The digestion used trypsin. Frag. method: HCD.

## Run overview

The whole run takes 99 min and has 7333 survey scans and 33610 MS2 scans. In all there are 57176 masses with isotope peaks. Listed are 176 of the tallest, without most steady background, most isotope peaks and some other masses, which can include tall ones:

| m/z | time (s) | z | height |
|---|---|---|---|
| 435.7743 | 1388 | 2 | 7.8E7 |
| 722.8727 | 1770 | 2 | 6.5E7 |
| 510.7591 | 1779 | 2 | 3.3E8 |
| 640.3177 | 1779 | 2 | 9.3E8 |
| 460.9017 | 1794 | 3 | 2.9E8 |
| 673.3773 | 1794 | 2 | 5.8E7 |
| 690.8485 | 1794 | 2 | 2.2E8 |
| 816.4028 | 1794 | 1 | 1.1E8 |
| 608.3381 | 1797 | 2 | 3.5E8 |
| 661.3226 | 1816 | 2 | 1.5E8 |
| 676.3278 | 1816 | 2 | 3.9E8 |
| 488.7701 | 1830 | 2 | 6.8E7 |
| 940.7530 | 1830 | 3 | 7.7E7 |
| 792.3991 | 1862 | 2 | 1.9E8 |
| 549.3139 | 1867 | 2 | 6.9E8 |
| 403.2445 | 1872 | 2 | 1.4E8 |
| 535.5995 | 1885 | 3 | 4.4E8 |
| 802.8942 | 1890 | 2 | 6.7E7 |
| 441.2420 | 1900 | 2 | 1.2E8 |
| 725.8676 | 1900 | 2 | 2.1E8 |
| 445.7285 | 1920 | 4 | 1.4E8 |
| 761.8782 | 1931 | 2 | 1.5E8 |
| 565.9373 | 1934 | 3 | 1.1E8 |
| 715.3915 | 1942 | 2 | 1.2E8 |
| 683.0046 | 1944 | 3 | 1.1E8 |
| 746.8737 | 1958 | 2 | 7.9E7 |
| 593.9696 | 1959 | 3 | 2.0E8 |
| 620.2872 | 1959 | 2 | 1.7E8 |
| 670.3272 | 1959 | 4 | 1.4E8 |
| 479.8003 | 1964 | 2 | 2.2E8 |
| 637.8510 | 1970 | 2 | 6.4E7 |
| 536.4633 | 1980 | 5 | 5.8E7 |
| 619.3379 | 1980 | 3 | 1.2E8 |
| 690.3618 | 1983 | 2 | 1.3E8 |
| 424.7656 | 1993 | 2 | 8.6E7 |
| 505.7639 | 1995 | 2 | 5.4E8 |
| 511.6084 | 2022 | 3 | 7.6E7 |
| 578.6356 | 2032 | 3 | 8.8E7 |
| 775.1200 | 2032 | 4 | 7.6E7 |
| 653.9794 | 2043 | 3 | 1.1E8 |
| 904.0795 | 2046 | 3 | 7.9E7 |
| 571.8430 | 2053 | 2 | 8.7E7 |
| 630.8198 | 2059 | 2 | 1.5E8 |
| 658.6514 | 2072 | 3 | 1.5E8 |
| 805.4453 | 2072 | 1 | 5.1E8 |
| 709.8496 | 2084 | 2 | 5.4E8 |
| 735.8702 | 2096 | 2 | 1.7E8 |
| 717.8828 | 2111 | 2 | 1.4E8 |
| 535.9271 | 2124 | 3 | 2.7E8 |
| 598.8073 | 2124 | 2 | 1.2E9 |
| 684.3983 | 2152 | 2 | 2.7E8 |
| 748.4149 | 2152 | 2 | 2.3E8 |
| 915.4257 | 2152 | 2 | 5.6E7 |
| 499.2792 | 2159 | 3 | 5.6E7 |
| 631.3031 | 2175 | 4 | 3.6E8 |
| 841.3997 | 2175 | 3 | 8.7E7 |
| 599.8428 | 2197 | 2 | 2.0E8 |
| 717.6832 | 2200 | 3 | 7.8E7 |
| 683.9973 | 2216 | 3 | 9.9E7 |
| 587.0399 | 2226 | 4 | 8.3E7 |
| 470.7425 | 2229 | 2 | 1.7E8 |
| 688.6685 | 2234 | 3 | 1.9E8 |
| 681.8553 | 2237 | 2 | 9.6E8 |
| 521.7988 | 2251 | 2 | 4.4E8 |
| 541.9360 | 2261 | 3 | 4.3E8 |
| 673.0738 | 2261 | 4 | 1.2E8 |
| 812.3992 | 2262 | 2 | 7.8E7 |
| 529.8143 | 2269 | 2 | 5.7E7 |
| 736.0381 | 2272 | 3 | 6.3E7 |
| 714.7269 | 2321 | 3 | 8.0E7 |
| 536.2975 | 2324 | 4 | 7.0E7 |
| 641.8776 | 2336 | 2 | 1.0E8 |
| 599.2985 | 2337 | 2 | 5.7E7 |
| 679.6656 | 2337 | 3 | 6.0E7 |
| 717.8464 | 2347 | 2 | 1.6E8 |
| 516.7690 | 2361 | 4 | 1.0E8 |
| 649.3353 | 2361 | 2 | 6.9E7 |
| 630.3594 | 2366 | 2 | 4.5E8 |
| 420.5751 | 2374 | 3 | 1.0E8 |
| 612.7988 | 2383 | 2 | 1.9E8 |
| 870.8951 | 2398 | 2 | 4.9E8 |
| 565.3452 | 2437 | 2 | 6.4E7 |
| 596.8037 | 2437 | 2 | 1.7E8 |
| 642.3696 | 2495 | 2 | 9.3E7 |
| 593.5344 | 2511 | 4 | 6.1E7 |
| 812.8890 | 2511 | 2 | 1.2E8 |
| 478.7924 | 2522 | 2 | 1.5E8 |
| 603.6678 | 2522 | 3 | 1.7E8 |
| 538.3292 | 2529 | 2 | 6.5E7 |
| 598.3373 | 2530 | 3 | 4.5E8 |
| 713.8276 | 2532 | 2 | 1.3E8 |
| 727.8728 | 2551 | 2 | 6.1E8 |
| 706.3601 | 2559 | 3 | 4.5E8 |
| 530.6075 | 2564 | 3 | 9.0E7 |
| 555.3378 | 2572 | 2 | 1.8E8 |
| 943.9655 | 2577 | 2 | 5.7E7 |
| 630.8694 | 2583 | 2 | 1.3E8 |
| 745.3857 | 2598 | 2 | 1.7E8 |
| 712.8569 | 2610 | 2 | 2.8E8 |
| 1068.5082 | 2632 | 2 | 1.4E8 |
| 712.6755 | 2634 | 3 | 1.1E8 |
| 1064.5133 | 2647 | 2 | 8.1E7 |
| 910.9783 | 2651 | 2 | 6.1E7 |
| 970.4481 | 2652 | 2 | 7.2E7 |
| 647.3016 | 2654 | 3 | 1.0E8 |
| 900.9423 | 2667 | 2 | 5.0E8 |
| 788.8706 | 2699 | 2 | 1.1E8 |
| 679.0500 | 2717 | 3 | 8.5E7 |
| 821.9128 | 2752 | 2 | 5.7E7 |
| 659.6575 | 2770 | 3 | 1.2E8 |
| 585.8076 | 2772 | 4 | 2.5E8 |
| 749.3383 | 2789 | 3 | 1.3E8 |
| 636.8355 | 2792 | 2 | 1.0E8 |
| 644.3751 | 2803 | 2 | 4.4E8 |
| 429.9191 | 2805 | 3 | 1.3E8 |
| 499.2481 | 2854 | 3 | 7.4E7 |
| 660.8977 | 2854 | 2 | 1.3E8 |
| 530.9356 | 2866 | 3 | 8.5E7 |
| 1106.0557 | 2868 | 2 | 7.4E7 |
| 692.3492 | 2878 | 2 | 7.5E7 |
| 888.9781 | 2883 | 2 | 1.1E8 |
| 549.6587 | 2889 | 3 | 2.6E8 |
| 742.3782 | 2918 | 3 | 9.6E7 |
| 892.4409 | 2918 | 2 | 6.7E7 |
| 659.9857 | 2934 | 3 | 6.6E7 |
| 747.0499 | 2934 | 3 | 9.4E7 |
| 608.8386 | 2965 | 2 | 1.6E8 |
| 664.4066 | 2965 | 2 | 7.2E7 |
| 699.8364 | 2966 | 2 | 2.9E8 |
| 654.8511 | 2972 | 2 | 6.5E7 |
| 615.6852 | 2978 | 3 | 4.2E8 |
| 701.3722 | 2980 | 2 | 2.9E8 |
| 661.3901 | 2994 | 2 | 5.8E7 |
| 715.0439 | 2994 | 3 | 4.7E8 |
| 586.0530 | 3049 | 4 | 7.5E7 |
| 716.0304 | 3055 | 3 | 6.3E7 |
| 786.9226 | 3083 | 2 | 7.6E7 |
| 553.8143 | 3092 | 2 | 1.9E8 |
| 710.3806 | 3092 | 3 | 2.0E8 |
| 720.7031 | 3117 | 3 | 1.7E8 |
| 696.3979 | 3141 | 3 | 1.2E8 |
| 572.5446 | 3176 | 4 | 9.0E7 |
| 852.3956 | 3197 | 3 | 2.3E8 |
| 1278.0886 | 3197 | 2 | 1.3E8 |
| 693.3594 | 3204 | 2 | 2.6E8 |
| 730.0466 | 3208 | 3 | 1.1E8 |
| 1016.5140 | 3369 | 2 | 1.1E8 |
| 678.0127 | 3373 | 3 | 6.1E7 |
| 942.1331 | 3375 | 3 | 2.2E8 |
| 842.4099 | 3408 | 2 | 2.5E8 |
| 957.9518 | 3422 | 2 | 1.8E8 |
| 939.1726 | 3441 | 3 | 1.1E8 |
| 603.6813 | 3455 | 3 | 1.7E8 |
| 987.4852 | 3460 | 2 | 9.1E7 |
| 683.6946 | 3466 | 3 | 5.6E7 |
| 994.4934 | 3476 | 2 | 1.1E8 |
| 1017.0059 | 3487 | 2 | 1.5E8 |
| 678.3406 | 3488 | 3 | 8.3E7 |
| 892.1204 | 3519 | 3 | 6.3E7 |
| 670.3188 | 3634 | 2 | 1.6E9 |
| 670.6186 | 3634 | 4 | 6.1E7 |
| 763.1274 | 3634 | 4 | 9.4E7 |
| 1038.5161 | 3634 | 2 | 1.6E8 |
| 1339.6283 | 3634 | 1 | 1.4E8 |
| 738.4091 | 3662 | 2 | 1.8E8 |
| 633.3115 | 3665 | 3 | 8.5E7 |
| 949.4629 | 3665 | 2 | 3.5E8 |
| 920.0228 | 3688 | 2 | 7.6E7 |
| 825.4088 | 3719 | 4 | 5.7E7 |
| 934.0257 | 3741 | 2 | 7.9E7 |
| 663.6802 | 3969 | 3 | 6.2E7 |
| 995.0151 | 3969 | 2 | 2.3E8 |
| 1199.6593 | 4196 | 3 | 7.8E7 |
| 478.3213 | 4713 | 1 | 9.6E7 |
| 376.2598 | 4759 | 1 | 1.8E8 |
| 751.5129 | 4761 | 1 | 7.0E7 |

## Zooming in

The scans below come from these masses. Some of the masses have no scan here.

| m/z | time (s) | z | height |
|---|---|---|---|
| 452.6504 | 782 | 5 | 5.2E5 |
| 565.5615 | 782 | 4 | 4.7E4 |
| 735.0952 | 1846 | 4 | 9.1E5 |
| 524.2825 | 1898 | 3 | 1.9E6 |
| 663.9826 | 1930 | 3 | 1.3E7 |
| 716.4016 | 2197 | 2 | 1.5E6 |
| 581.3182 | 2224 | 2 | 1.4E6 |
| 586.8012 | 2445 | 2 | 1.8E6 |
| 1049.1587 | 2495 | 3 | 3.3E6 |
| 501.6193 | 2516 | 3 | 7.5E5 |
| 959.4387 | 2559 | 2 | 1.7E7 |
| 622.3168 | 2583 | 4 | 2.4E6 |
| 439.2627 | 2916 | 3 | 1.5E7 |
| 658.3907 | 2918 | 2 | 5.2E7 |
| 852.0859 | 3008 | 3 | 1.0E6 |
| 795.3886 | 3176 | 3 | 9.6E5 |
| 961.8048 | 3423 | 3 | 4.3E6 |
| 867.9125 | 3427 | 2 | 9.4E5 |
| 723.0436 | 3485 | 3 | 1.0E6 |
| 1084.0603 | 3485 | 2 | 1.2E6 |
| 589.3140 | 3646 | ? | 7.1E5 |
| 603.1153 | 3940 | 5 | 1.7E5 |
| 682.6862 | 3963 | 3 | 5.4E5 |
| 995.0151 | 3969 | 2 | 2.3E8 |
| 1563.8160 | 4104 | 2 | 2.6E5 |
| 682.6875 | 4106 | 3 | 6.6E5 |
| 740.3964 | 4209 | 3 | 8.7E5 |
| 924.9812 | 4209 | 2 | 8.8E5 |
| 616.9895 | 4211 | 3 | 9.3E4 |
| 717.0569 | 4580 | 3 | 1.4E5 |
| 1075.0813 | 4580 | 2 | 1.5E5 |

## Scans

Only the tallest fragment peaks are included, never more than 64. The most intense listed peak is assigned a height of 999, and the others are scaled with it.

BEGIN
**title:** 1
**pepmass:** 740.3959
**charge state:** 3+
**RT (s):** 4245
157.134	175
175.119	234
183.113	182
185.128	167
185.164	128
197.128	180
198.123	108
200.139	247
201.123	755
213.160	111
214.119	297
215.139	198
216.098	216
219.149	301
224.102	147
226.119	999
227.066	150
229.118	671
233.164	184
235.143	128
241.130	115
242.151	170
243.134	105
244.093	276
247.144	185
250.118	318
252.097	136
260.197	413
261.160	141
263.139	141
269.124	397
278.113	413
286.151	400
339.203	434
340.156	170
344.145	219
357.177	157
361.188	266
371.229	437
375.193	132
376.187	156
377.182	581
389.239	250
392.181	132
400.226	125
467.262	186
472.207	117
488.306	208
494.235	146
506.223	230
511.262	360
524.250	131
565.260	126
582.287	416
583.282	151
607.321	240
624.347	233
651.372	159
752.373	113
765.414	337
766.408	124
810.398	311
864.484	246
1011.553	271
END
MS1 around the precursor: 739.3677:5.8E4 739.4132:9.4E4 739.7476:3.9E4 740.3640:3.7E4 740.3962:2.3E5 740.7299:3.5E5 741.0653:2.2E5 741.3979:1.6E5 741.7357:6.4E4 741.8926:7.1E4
Shortlist: {"K[Carbamyl]NPQLQDLDIFVNYVEIK": 0.80, "[Carbamyl]-KNPQLQDLDIFVNYVEIK": 0.10}
Fragment annotation (top candidate):
y_2 260.20
b_2-NH3 269.12
b_2 286.15
int(PQL) 339.20
int(DLD) 344.15
int(LQD) 357.18
int(FVN) 361.19
y_3-H2O 371.23
int(DIF) 376.19
int(VNY) 377.18
y_3 389.24
int(YVE) 392.18
int(PQLQ) 467.26
int(QDLD) 472.21
y_4 488.31
b_4-NH3 494.24
int(NYVE) 506.22
b_4 511.26
int(FVNY) 524.25
int(PQLQD) 582.29
b_5-NH3 607.32
b_5 624.35
y_5 651.37
y_6 765.41
y_7 864.48
y_8 1011.55

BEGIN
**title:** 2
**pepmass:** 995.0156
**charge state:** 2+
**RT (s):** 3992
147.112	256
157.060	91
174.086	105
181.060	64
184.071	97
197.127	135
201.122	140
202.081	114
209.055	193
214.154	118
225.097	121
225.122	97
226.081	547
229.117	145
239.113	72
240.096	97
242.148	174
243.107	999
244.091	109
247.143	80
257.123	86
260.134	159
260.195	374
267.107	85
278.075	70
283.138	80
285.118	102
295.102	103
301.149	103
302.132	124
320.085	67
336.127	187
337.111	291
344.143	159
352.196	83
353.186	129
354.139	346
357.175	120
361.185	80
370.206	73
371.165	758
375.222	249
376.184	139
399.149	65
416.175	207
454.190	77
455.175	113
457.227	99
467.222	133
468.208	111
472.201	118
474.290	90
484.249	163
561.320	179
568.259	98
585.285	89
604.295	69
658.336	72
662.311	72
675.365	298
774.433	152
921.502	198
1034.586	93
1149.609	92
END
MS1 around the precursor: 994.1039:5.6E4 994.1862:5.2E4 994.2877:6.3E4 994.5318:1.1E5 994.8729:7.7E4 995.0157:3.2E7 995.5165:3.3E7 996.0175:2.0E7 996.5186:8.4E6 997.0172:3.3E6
Shortlist: {"NQQLQDLDIFVNSVDIK": 0.80, "NQQLQDLDLFVNSVDLK": 0.15}
Fragment annotation (top candidate):
y_1 147.11
int(NS-CO) 174.09
int(NS-H2O) 184.07
int(DL-CO) 201.12
int(NS) 202.08
int(QL-CO) 214.15
b_2-H2O 225.10
b_2-NH3 226.08
int(DL) 229.12
int(QL) 242.15
b_2 243.11
int(QD) 244.09
int(FV) 247.14
int(QQ) 257.12
y_2 260.20
int(VNS-H2O) 283.14
int(VNS) 301.15
int(SVD) 302.13
int(DLD) 344.14
b_3-NH3 354.14
int(LQD) 357.18
int(FVN) 361.19
int(QQL) 370.21
b_3 371.17
y_3 375.22
int(DIF) 376.18
int(NSVD) 416.18
int(DLDI) 457.23
b_4-NH3 467.22
int(QDLD) 472.20
y_4 474.29
b_4 484.25
y_5 561.32
y_6-NH3 658.34
y_6 675.37
y_7 774.43
y_8 921.50
y_9 1034.59
y_10 1149.61

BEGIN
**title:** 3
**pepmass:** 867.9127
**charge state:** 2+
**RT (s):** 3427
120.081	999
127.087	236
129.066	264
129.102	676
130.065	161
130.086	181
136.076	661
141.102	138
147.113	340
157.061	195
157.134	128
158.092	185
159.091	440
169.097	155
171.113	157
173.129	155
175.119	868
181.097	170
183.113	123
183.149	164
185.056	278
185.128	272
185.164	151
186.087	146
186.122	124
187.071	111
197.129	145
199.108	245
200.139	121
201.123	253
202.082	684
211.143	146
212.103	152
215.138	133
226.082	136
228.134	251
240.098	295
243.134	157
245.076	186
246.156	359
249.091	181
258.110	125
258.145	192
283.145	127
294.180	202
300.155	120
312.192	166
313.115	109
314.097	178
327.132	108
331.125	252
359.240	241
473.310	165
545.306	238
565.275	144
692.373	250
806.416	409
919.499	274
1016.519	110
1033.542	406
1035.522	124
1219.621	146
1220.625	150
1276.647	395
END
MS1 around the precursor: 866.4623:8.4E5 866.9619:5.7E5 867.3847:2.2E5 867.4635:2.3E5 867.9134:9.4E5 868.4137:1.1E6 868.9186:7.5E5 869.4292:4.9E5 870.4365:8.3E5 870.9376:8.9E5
Shortlist: {"SNEQGWNLNFGELAR": 0.99}
Fragment annotation:
imm F 120.08
int(LA-CO) 157.13
y_1-NH3 158.09
imm W 159.09
y_1 175.12
b_2-NH3 185.06
int(LA) 185.13
int(QG) 186.09
int(GE) 187.07
int(NL-CO) 200.14
b_2 202.08
int(EL-CO) 215.14
int(NL) 228.13
int(EQ-H2O) 240.10
int(EL) 243.13
y_2 246.16
int(EQ) 258.11
int(GEL) 300.16
b_3-H2O 313.12
b_3-NH3 314.10
b_3 331.13
y_3 359.24
y_5 545.31
y_6 692.37
y_7 806.42
y_8 919.50
y_9-NH3 1016.52
y_9 1033.54
y_10 1219.62
y_10 iso1 1220.63
y_11 1276.65

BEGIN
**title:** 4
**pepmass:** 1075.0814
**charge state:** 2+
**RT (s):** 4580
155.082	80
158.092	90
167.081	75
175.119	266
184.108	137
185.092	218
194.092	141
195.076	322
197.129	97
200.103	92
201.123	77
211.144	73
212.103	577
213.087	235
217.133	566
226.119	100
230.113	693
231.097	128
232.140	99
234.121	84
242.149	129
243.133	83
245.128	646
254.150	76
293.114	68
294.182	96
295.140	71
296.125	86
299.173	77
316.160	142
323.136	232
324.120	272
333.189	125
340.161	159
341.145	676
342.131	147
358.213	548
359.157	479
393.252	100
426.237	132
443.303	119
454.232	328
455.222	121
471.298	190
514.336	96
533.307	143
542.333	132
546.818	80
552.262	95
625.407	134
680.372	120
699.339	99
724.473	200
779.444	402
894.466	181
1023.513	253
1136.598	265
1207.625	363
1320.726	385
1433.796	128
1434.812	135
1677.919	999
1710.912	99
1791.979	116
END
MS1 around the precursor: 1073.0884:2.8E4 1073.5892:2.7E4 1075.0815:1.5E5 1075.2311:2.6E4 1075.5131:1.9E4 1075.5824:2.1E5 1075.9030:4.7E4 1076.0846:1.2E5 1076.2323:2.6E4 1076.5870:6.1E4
Shortlist: {"QTELPFLLAIEDVFSITGR": 0.99}
Fragment annotation:
y_1-NH3 158.09
y_1 175.12
int(SI) 201.12
int(LP) 211.14
b_2-H2O 212.10
b_2-NH3 213.09
int(PF-CO) 217.13
b_2 230.11
int(TE) 231.10
y_2 232.14
int(EL) 243.13
int(PF) 245.13
y_3-NH3 316.16
y_3 333.19
b_3-H2O 341.15
b_3-NH3 342.13
int(LPF) 358.21
b_3 359.16
b_4-H2O 454.23
int(LPFL) 471.30
y_5 533.31
int(PFLLA) 542.33
b_5-NH3 552.26
y_6 680.37
b_6-NH3 699.34
y_7 779.44
y_8 894.47
y_9 1023.51
y_10 1136.60
y_11 1207.63
y_12 1320.73
y_13 1433.80
y_15 1677.92

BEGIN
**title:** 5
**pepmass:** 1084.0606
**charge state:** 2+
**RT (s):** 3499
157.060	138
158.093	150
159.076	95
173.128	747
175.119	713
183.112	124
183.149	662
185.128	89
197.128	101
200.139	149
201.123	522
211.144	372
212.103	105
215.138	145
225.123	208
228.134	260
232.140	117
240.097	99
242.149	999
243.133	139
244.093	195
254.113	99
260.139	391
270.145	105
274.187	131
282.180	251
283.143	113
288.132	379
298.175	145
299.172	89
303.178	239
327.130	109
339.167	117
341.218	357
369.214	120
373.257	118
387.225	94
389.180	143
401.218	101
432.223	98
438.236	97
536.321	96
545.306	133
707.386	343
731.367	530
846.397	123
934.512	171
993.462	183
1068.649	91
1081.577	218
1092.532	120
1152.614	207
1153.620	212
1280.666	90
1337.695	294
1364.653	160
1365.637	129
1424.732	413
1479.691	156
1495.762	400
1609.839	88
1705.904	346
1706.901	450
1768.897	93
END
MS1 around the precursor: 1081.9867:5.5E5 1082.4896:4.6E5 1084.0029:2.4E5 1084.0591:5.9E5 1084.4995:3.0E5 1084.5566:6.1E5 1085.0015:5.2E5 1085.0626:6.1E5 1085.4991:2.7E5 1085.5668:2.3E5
Shortlist: {"TVSSSPIASGQAFNIGNYVVR": 0.99}
Fragment annotation:
y_1-NH3 158.09
a_2 173.13
y_1 175.12
b_2-H2O 183.11
b_2 201.12
b_3-H2O 270.15
y_2 274.19
int(PIA) 282.18
int(SPI) 298.18
int(SPIA) 369.21
y_3 373.26
int(FNIG) 432.22
y_4 536.32
y_6 707.39
y_8 934.51
y_9 1081.58
y_10 1152.61
y_10 iso1 1153.62
y_11 1280.67
y_12 1337.70
y_13 1424.73
y_14 1495.76
y_16 1705.90
y_16 iso1 1706.90

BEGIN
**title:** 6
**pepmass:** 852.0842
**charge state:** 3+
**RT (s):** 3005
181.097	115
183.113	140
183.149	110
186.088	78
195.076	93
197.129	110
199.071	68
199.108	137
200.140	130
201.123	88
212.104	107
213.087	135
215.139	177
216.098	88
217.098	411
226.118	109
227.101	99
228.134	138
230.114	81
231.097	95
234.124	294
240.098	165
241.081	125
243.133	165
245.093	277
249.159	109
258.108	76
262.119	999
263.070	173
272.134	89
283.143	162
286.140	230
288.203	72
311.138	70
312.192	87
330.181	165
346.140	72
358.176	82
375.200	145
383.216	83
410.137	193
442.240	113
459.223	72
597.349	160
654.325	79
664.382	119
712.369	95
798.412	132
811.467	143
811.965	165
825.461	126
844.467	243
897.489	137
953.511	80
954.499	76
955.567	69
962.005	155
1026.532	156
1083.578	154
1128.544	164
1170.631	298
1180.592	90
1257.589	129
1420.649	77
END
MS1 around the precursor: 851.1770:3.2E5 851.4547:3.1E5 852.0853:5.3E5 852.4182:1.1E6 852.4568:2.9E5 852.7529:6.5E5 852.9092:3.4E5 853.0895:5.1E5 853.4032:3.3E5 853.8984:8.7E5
Shortlist: {"FNLEEGDIM[Oxidation]RVPAGTPM[Oxidation]YLVNR": 0.35}
Fragment annotation:
int(AGT-H2O) 212.10
int(PAG) 226.12
int(AGT) 230.11
a_2 234.12
b_2-NH3 245.09
b_2 262.12
y_2-NH3 272.13
int(GDI) 286.14
b_3-NH3 358.18
b_3 375.20
y_5 664.38
y_7-CH4SO 844.47
y_11-CH4SO 1170.63

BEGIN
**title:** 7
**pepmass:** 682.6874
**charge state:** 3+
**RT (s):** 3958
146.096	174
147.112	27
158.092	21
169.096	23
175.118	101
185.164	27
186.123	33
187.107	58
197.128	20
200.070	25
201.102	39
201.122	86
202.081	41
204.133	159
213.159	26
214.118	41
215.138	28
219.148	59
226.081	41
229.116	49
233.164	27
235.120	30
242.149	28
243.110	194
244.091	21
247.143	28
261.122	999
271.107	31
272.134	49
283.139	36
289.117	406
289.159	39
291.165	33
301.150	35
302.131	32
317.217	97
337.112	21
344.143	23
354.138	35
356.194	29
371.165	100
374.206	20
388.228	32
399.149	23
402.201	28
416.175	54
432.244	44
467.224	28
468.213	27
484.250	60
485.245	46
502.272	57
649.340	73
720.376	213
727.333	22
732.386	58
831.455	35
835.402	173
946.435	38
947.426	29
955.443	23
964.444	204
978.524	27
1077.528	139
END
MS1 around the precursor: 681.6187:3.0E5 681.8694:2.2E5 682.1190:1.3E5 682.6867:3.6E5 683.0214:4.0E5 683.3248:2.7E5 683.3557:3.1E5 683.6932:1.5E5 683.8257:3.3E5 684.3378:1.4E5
Shortlist: {"NQQLQDLDLFVNSVDLK[Carbamidomethyl]": 0.40}
Fragment annotation:
y_1-H2O 186.12
y_1-NH3 187.11
y_1 204.13
b_2-NH3 226.08
b_2 243.11
int(VNS-H2O) 283.14
int(VNS) 301.15
int(SVD) 302.13
y_2 317.22
int(DLD) 344.14
b_3-NH3 354.14
b_3 371.17
int(NSVD) 416.18
y_3 432.24
b_4-NH3 467.22
b_4 484.25
b_6 727.33
y_6 732.39
y_7 831.46
b_8 955.44
y_8 978.52

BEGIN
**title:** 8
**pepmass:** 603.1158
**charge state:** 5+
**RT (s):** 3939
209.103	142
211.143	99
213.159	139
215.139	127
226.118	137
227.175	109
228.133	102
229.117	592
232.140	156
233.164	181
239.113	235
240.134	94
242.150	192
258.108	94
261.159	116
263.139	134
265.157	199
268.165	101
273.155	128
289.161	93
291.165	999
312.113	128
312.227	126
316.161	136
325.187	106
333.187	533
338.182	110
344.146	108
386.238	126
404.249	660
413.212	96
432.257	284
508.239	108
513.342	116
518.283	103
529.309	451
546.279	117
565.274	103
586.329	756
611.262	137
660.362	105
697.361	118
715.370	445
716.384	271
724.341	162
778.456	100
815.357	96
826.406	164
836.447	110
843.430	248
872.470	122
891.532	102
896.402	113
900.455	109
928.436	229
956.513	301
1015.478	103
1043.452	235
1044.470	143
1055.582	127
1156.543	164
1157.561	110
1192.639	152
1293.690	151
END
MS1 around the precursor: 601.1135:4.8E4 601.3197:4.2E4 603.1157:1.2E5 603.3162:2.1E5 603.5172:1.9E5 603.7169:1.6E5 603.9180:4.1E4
Shortlist: unassigned

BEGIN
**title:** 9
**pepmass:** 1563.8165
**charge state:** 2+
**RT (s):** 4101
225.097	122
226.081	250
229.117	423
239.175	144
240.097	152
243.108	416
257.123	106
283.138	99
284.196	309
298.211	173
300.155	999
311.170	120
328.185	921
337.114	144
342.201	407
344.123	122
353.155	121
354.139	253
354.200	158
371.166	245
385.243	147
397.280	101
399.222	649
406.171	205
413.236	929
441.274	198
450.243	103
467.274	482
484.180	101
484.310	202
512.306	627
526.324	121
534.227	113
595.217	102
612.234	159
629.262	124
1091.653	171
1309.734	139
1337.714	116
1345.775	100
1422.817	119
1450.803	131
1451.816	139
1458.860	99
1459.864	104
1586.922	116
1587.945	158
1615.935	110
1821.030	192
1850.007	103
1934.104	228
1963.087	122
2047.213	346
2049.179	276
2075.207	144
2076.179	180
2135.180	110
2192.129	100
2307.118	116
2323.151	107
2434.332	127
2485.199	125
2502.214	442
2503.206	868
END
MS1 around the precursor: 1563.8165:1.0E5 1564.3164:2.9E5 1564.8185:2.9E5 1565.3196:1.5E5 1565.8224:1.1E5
Shortlist: {"VLDLAIPVNRPGQLQSFLLSGNQNQQNY": 0.60}
Fragment annotation:
b_3 328.19
y_3-H2O 406.17
b_4 441.27
a_5 484.31
b_5 512.31
y_4-H2O 534.23
b_10 1091.65
b_19 2075.21
y_22-NH3 2485.20
y_22 2502.21
y_22 iso1 2503.21

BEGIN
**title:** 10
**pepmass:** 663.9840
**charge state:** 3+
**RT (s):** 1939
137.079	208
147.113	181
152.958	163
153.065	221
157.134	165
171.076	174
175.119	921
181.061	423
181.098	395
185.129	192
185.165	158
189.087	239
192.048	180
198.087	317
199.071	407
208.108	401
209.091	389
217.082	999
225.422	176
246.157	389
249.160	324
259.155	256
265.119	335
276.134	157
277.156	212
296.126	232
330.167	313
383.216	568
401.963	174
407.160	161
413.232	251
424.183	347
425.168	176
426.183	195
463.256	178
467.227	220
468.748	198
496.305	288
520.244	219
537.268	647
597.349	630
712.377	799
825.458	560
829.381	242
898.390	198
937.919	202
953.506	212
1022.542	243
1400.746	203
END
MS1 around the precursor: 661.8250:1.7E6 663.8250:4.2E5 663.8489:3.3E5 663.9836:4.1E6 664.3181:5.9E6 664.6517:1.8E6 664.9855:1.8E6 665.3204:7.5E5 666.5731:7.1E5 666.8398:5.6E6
Shortlist: not identified

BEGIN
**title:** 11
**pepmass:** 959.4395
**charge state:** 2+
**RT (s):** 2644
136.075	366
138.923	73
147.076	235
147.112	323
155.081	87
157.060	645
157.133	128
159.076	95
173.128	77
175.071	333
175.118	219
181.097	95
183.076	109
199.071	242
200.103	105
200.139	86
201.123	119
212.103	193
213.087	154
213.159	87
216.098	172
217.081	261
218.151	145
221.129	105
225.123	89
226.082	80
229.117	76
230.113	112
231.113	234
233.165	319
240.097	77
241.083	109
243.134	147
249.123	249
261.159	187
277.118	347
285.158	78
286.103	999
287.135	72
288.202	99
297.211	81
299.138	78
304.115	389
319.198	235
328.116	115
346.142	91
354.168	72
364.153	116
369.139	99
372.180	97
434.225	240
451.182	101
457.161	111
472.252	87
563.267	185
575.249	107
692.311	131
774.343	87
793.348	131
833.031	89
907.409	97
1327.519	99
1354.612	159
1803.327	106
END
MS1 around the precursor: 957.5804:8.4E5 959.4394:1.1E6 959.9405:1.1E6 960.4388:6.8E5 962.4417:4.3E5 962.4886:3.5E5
Shortlist: {"SSEFLAQTFNTEEDTAK": 0.99}
Fragment annotation:
a_2 147.08
y_1 147.11
b_2-H2O 157.06
b_2 175.07
int(SE-H2O) 199.07
int(AQ) 200.10
y_2-H2O 200.14
y_2-NH3 201.12
int(QT-H2O) 212.10
int(NT) 216.10
int(SE) 217.08
y_2 218.15
int(TF-CO) 221.13
int(QT) 230.11
int(TF-H2O) 231.11
int(FL-CO) 233.17
int(TF) 249.12
int(FL) 261.16
int(EF) 277.12
b_3-H2O 286.10
b_3 304.12
y_3 319.20
int(SEF-H2O) 346.14
int(SEF) 364.15
y_4 434.23
b_4 451.18
y_5 563.27
y_6 692.31
y_8 907.41
y_12 1354.61

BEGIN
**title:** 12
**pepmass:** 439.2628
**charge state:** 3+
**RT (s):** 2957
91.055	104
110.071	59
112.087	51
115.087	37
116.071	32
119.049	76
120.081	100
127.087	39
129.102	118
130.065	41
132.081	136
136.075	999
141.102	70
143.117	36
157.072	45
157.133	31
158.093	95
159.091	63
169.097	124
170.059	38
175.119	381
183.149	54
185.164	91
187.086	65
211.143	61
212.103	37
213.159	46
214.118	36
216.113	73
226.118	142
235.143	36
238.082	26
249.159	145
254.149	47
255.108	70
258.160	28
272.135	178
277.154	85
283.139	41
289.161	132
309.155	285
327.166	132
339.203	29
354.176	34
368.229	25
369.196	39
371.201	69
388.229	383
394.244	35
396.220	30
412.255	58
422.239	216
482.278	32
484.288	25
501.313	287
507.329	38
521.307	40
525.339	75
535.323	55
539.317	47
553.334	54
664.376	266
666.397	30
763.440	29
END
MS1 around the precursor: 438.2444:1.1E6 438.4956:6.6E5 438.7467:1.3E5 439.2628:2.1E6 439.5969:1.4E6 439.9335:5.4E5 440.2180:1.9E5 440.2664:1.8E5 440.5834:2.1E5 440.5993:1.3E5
Shortlist: {"LPAGTIVYLVNR": 0.99}
Fragment annotation:
imm R-NH3 112.09
imm Y 136.08
int(PA-CO) 141.10
y_1-NH3 158.09
int(PA) 169.10
y_1 175.12
a_2 183.15
int(IV-CO) 185.16
b_2 211.14
int(IV) 213.16
int(VN) 214.12
int(PAG) 226.12
int(YL-CO) 249.16
y_2-NH3 272.14
int(YL) 277.15
y_2 289.16
int(PAGT) 327.17
b_4 339.20
y_3-NH3 371.20
y_3 388.23
b_5-H2O 422.24
y_4-NH3 484.29
y_4 501.31
a_6 525.34
b_6-H2O 535.32
int(PAGTIV) 539.32
b_6 553.33
y_5 664.38
y_6 763.44

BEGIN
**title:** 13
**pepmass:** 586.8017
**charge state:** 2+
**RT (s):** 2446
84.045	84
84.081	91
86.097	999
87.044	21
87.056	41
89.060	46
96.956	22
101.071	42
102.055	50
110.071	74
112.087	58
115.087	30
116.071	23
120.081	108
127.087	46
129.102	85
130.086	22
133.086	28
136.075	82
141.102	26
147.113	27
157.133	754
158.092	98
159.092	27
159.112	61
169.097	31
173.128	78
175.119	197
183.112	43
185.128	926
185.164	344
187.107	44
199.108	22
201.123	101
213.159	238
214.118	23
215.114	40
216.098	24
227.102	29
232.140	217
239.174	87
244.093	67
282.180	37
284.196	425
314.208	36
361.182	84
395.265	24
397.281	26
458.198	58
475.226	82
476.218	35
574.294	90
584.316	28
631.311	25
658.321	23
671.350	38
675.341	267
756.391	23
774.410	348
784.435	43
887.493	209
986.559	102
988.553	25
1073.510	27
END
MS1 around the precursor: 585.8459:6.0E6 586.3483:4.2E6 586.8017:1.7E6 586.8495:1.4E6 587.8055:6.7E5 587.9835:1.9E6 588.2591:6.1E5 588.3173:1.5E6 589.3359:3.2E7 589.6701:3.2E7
Shortlist: {"VSSDLSVFYR": 0.99}
Fragment annotation:
imm L/I 86.10
imm R-NH3 112.09
imm F 120.08
imm Y 136.08
y_1-NH3 158.09
a_2 159.11
b_2-H2O 169.10
y_1 175.12
b_2 187.11
y_4 584.32
y_5 671.35
y_6 784.44

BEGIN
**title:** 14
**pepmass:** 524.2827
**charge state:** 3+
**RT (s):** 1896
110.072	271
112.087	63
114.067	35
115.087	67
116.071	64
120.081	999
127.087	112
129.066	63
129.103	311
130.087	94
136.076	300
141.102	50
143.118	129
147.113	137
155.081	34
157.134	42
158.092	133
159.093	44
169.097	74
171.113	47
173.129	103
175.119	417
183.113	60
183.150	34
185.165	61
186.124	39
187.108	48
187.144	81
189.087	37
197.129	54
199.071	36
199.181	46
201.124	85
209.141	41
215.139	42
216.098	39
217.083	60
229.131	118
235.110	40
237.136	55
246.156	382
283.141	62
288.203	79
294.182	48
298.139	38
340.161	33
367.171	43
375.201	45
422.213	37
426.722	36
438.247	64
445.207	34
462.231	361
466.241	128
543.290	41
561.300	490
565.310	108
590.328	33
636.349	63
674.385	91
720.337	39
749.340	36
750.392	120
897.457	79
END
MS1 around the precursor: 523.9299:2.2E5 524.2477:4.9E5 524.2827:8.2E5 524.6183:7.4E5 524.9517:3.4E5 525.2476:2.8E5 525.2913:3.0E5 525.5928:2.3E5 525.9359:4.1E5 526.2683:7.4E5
Shortlist: {"VTQHVANFLVSEAR": 0.99}
Fragment annotation:
imm H 110.07
imm R-NH3 112.09
imm F 120.08
int(VA-CO) 143.12
y_1-NH3 158.09
int(VS-H2O) 169.10
int(VA) 171.11
a_2 173.13
y_1 175.12
b_2-H2O 183.11
int(VS) 187.11
int(SE-CO) 189.09
int(SE-H2O) 199.07
b_2 201.12
int(HV-CO) 209.14
int(SE) 217.08
y_2-NH3 229.13
int(HV) 237.14
y_2 246.16
int(TQH) 367.17
y_3 375.20
int(HVAN) 422.21
a_4 438.25
y_4-NH3 445.21
y_4 462.23
b_4 466.24
y_5-H2O 543.29
y_5 561.30
b_5 565.31
b_6 636.35
y_6 674.39
b_7 750.39
b_8 897.46

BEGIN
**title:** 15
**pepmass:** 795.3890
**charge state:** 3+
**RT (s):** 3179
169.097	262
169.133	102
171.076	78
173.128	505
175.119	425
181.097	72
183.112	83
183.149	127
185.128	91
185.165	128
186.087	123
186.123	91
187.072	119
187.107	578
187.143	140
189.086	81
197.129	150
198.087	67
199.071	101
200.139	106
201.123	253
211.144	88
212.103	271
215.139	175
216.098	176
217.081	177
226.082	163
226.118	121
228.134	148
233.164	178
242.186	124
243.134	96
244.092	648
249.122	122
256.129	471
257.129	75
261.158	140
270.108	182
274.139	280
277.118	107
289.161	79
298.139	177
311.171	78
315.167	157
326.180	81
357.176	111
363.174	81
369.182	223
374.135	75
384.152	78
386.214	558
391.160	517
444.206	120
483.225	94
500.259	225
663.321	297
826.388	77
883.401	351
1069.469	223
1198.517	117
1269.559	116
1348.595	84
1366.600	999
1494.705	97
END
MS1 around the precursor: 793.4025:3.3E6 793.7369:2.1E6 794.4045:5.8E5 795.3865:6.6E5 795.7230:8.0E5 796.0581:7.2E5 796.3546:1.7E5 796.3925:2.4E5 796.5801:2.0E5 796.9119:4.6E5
Shortlist: {"SVSINEFLKPAEGEGYYNPGGR": 0.99}
Fragment annotation:
b_2-H2O 169.10
int(SI-CO) 173.13
y_1 175.12
int(SI-H2O) 183.11
int(EG) 187.07
b_2 187.11
int(IN-CO) 200.14
int(SI) 201.12
int(NP) 212.10
int(NE-CO) 216.10
int(NE-H2O) 226.08
int(IN) 228.13
int(FL-CO) 233.16
int(LK) 242.19
int(NE) 244.09
int(EF-CO) 249.12
b_3-H2O 256.13
int(FL) 261.16
b_3 274.14
int(EF) 277.12
y_3 289.16
int(PAE) 298.14
int(SIN) 315.17
int(INE) 357.18
int(GYY) 384.15
y_4 386.21
int(NEF) 391.16
int(SINE) 444.21
y_5-NH3 483.23
y_5 500.26
y_6 663.32
y_7 826.39
y_8 883.40
y_10 1069.47
y_11 1198.52
y_12 1269.56
y_13-H2O 1348.60
y_13 1366.60
y_14 1494.71

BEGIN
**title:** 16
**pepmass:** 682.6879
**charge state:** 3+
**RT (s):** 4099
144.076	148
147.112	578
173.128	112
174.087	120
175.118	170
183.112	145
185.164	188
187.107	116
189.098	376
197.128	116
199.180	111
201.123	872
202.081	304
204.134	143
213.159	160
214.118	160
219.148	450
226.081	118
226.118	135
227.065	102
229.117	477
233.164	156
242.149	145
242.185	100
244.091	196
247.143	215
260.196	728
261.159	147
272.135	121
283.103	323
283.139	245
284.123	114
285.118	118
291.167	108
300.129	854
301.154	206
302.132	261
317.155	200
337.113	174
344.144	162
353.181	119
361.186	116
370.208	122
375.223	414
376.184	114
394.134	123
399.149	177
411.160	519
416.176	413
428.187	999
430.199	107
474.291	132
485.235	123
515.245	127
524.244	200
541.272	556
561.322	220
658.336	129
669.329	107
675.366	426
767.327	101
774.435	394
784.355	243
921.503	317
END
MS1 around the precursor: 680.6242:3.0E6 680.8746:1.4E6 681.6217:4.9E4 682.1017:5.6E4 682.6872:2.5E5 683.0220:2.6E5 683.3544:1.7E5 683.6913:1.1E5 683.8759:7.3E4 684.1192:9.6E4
Shortlist: {"[Carbamidomethyl]-NQQLQDLDLFVNSVDLK": 0.35, "[Carbamidomethyl]-NQQLQDLDIFVNSVDIK": 0.35}
Fragment annotation (top candidate):
a_1 144.08
y_1 147.11
int(NS-CO) 174.09
int(SV) 187.11
int(DL-CO) 201.12
int(NS) 202.08
int(VN) 214.12
int(FV-CO) 219.15
int(DL) 229.12
int(LF-CO) 233.16
int(QL) 242.15
y_2-H2O 242.19
int(QD) 244.09
int(FV) 247.14
y_2 260.20
int(LF) 261.16
a_2 272.14
b_2-NH3 283.10
int(SVD-H2O) 284.12
b_2 300.13
int(SVD) 302.13
int(DLD) 344.14
int(FVN) 361.19
int(QQL) 370.21
y_3 375.22
int(DLF) 376.18
b_3-NH3 411.16
int(NSVD) 416.18
b_3 428.19
y_4 474.29
int(QLQD) 485.24
b_4-NH3 524.24
b_4 541.27
y_5 561.32
y_6-NH3 658.34
b_5 669.33
y_6 675.37
b_6-NH3 767.33
y_7 774.44
b_6 784.36
y_8 921.50

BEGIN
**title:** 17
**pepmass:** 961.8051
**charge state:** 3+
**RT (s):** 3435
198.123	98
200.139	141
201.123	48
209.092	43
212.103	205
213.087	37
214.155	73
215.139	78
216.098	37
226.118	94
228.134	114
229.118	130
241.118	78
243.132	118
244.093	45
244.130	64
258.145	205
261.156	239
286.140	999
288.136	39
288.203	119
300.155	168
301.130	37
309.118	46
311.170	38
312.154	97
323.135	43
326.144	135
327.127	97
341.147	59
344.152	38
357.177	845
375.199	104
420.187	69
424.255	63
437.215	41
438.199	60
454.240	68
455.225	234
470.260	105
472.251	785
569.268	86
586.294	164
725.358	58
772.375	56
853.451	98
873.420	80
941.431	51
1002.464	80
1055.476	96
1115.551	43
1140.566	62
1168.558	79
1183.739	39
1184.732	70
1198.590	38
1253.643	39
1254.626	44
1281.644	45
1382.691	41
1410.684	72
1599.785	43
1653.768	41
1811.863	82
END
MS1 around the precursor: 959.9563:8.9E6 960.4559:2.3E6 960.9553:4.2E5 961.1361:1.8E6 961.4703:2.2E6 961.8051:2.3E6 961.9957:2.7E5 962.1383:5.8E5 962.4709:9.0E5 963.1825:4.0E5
Shortlist: no confident match

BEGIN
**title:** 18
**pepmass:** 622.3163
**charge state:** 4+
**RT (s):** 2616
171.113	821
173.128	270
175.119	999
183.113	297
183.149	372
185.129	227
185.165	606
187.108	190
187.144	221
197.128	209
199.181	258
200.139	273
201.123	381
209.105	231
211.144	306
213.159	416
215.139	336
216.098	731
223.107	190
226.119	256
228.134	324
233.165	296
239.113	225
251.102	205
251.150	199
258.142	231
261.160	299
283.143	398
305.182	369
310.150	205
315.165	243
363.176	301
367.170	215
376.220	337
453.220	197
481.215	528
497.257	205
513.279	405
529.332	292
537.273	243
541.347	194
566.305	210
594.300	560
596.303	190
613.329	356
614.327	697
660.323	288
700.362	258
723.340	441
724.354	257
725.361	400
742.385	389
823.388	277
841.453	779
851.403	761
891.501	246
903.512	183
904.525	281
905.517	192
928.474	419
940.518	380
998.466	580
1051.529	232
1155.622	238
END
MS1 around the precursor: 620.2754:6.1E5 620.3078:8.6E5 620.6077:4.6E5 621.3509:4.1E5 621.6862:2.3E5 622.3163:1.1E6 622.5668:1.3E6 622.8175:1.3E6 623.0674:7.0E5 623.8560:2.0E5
Shortlist: {"AVSGAQHIEQFYSQVVQTHASAK": 0.99}
Fragment annotation:
b_2 171.11
y_2-H2O 200.14
y_2-NH3 201.12
int(SGA) 216.10
b_3 258.14
y_3 305.18
int(THA) 310.15
b_4 315.17
int(QTH) 367.17
y_4 376.22
y_5 513.28
y_6 614.33
y_7-NH3 725.36
y_7 742.39
y_8 841.45
y_9 940.52
y_11 1155.62

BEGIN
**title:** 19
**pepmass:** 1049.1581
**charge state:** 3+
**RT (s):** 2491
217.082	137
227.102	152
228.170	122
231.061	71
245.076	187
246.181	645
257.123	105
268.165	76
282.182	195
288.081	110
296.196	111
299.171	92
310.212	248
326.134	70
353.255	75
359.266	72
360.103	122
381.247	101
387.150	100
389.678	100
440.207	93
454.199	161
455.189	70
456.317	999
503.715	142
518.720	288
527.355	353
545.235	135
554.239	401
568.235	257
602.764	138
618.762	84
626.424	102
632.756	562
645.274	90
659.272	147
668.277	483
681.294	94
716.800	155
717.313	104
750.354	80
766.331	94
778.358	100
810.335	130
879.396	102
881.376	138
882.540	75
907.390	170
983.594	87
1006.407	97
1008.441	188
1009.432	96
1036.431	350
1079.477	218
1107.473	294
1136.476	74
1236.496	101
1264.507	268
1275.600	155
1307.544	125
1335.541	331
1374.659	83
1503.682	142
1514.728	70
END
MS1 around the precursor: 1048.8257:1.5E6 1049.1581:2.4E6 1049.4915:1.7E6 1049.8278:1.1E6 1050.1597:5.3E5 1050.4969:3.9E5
Shortlist: {"[Carbamyl]-ADPEHREEEEAPVVGDDEDTGAQVAPIVK": 0.25}
Fragment annotation:
y_2-H2O 228.17
y_2 246.18
int(GAQ) 257.12
int(APV) 268.17
int(API) 282.18
int(GDD) 288.08
int(PVV) 296.20
int(AQV) 299.17
int(PIV) 310.21
y_3 359.27
int(DDE) 360.10
int(VAPI) 381.25
int(VGDD) 387.15
y_4 456.32
y_5 527.36
y_6 626.42
y_9 882.54
y_10 983.59
y_15 1514.73

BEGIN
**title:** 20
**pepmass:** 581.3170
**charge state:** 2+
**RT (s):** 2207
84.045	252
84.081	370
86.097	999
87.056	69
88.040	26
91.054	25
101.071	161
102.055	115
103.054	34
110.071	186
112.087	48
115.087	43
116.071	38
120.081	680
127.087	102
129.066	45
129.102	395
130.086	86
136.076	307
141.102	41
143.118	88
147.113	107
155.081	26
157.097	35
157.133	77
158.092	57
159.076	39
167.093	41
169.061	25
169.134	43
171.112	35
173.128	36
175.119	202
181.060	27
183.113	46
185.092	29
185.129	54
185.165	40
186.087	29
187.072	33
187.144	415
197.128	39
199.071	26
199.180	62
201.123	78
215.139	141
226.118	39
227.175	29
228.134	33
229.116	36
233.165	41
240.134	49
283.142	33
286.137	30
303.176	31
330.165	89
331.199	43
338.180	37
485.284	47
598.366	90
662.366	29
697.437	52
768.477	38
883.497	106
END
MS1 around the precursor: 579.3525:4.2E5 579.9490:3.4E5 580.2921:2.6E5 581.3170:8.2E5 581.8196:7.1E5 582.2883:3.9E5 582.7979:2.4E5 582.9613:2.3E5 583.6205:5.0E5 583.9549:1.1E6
Shortlist: {"TLDAVLLNM[Oxidation]R": 0.85}
Fragment annotation:
imm L/I 86.10
imm N 87.06
imm D 88.04
imm R-NH3 112.09
y_1-NH3 158.09
y_1 175.12
a_2 187.14
b_2-H2O 197.13
b_2 215.14
b_3 330.17
y_4-CH4SO 485.28
y_5-CH4SO 598.37
y_5 662.37
y_6-CH4SO 697.44
y_7-CH4SO 768.48
y_8-CH4SO 883.50

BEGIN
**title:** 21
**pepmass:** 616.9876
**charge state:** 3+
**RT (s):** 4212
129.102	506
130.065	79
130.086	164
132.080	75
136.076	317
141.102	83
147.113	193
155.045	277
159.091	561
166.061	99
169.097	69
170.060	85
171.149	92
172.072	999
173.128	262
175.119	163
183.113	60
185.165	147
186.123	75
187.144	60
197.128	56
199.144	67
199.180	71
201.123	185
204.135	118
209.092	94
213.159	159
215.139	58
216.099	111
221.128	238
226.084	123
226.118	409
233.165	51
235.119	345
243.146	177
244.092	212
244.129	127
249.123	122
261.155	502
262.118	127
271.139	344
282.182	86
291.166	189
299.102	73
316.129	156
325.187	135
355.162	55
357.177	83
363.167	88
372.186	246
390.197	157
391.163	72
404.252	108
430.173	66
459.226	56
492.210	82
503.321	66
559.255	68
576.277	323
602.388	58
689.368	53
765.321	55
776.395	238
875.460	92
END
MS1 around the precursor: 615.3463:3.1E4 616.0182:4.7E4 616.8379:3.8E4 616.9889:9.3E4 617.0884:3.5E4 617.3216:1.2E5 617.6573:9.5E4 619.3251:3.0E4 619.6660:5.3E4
Shortlist: {"GNVVTFNELVSIWENK": 0.99}
Fragment annotation:
y_1-H2O 129.10
y_1-NH3 130.09
y_1 147.11
b_2-NH3 155.05
imm W 159.09
int(VV-CO) 171.15
b_2 172.07
int(VT-CO) 173.13
int(VT-H2O) 183.11
int(LV-CO) 185.17
int(VV) 199.14
int(VT) 201.12
int(LV) 213.16
int(NE-CO) 216.10
int(TF-CO) 221.13
int(NE-H2O) 226.08
a_3 243.15
int(NE) 244.09
y_2-NH3 244.13
int(TF) 249.12
y_2 261.16
int(FN) 262.12
b_3 271.14
int(WE) 316.13
int(NEL) 357.18
int(TFN) 363.17
y_3-H2O 372.19
y_3 390.20
int(FNE) 391.16
int(WEN) 430.17
int(TFNE) 492.21
y_4-NH3 559.26
y_4 576.28
y_6 776.40
y_7 875.46

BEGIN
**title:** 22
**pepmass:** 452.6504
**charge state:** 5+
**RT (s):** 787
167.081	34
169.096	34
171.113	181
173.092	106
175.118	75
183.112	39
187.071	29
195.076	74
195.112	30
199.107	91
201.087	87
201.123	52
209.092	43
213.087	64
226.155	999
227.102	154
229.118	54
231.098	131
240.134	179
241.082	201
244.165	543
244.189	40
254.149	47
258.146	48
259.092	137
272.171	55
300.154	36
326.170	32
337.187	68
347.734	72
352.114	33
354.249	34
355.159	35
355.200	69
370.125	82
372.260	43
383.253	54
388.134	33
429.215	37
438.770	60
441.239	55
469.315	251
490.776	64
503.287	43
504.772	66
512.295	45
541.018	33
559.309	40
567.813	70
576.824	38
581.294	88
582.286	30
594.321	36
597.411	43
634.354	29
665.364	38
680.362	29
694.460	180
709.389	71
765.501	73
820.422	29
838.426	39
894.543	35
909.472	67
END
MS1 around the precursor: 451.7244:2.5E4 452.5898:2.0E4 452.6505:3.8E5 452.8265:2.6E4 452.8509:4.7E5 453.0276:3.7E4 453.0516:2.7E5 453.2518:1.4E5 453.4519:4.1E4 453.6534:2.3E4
Shortlist: {"VAEKPKEPEVEEEAPKPKPK": 0.99}
Fragment annotation:
b_2 171.11
y_2-H2O 226.16
y_2 244.17
b_5-H2O++ 254.15
b_3 300.15
int(PEV) 326.17
int(EKP-H2O) 337.19
y_6++ 347.73
y_3-H2O 354.25
int(EKP) 355.20
int(EEE-H2O) 370.13
y_3 372.26
y_7++ 383.25
int(EEE) 388.13
y_8-H2O++ 438.77
y_4 469.32
y_9-H2O++ 503.29
b_9++ 504.77
y_9++ 512.30
y_10-H2O++ 567.81
int(PKEPE) 581.29
y_5 597.41
int(PKEPEV) 680.36
y_6 694.46
y_7 765.50
y_8 894.54

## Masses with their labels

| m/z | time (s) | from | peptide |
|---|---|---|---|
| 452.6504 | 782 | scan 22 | VAEKPKEPEVEEEAPKPKPK |
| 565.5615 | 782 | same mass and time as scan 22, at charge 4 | VAEKPKEPEVEEEAPKPKPK |
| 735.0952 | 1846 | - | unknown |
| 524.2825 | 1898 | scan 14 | VTQHVANFLVSEAR |
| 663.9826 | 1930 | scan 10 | unknown |
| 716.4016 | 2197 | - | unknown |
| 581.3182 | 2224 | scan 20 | TLDAVLLNM[Oxidation]R |
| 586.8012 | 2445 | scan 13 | VSSDLSVFYR |
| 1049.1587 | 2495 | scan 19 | [Carbamyl]-ADPEHREEEEAPVVGDDEDTGAQVAPIVK (only a guess) |
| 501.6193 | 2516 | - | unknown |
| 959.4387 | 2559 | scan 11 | SSEFLAQTFNTEEDTAK |
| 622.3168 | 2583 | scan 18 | AVSGAQHIEQFYSQVVQTHASAK |
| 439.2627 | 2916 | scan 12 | LPAGTIVYLVNR |
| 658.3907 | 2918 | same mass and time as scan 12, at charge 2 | LPAGTIVYLVNR |
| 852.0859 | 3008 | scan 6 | FNLEEGDIM[Oxidation]RVPAGTPM[Oxidation]YLVNR (only a guess) |
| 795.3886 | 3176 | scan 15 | SVSINEFLKPAEGEGYYNPGGR |
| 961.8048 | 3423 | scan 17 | unknown |
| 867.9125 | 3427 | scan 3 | SNEQGWNLNFGELAR |
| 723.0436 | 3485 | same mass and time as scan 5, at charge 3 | TVSSSPIASGQAFNIGNYVVR |
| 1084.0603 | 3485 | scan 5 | TVSSSPIASGQAFNIGNYVVR |
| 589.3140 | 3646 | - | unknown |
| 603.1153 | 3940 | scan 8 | unknown |
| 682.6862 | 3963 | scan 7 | NQQLQDLDLFVNSVDLK[Carbamidomethyl] (only a guess) |
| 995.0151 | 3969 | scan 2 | NQQLQDLDIFVNSVDIK (I or L uncertain) |
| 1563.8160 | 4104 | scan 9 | VLDLAIPVNRPGQLQSFLLSGNQNQQNY (uncertain) |
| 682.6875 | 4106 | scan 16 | [Carbamidomethyl]-NQQLQDLDLFVNSVDLK (only a guess) |
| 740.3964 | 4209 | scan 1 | K[Carbamyl]NPQLQDLDIFVNYVEIK (site uncertain) |
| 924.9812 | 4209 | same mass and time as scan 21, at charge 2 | GNVVTFNELVSIWENK |
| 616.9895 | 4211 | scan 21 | GNVVTFNELVSIWENK |
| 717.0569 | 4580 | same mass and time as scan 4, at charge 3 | QTELPFLLAIEDVFSITGR |
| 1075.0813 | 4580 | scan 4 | QTELPFLLAIEDVFSITGR |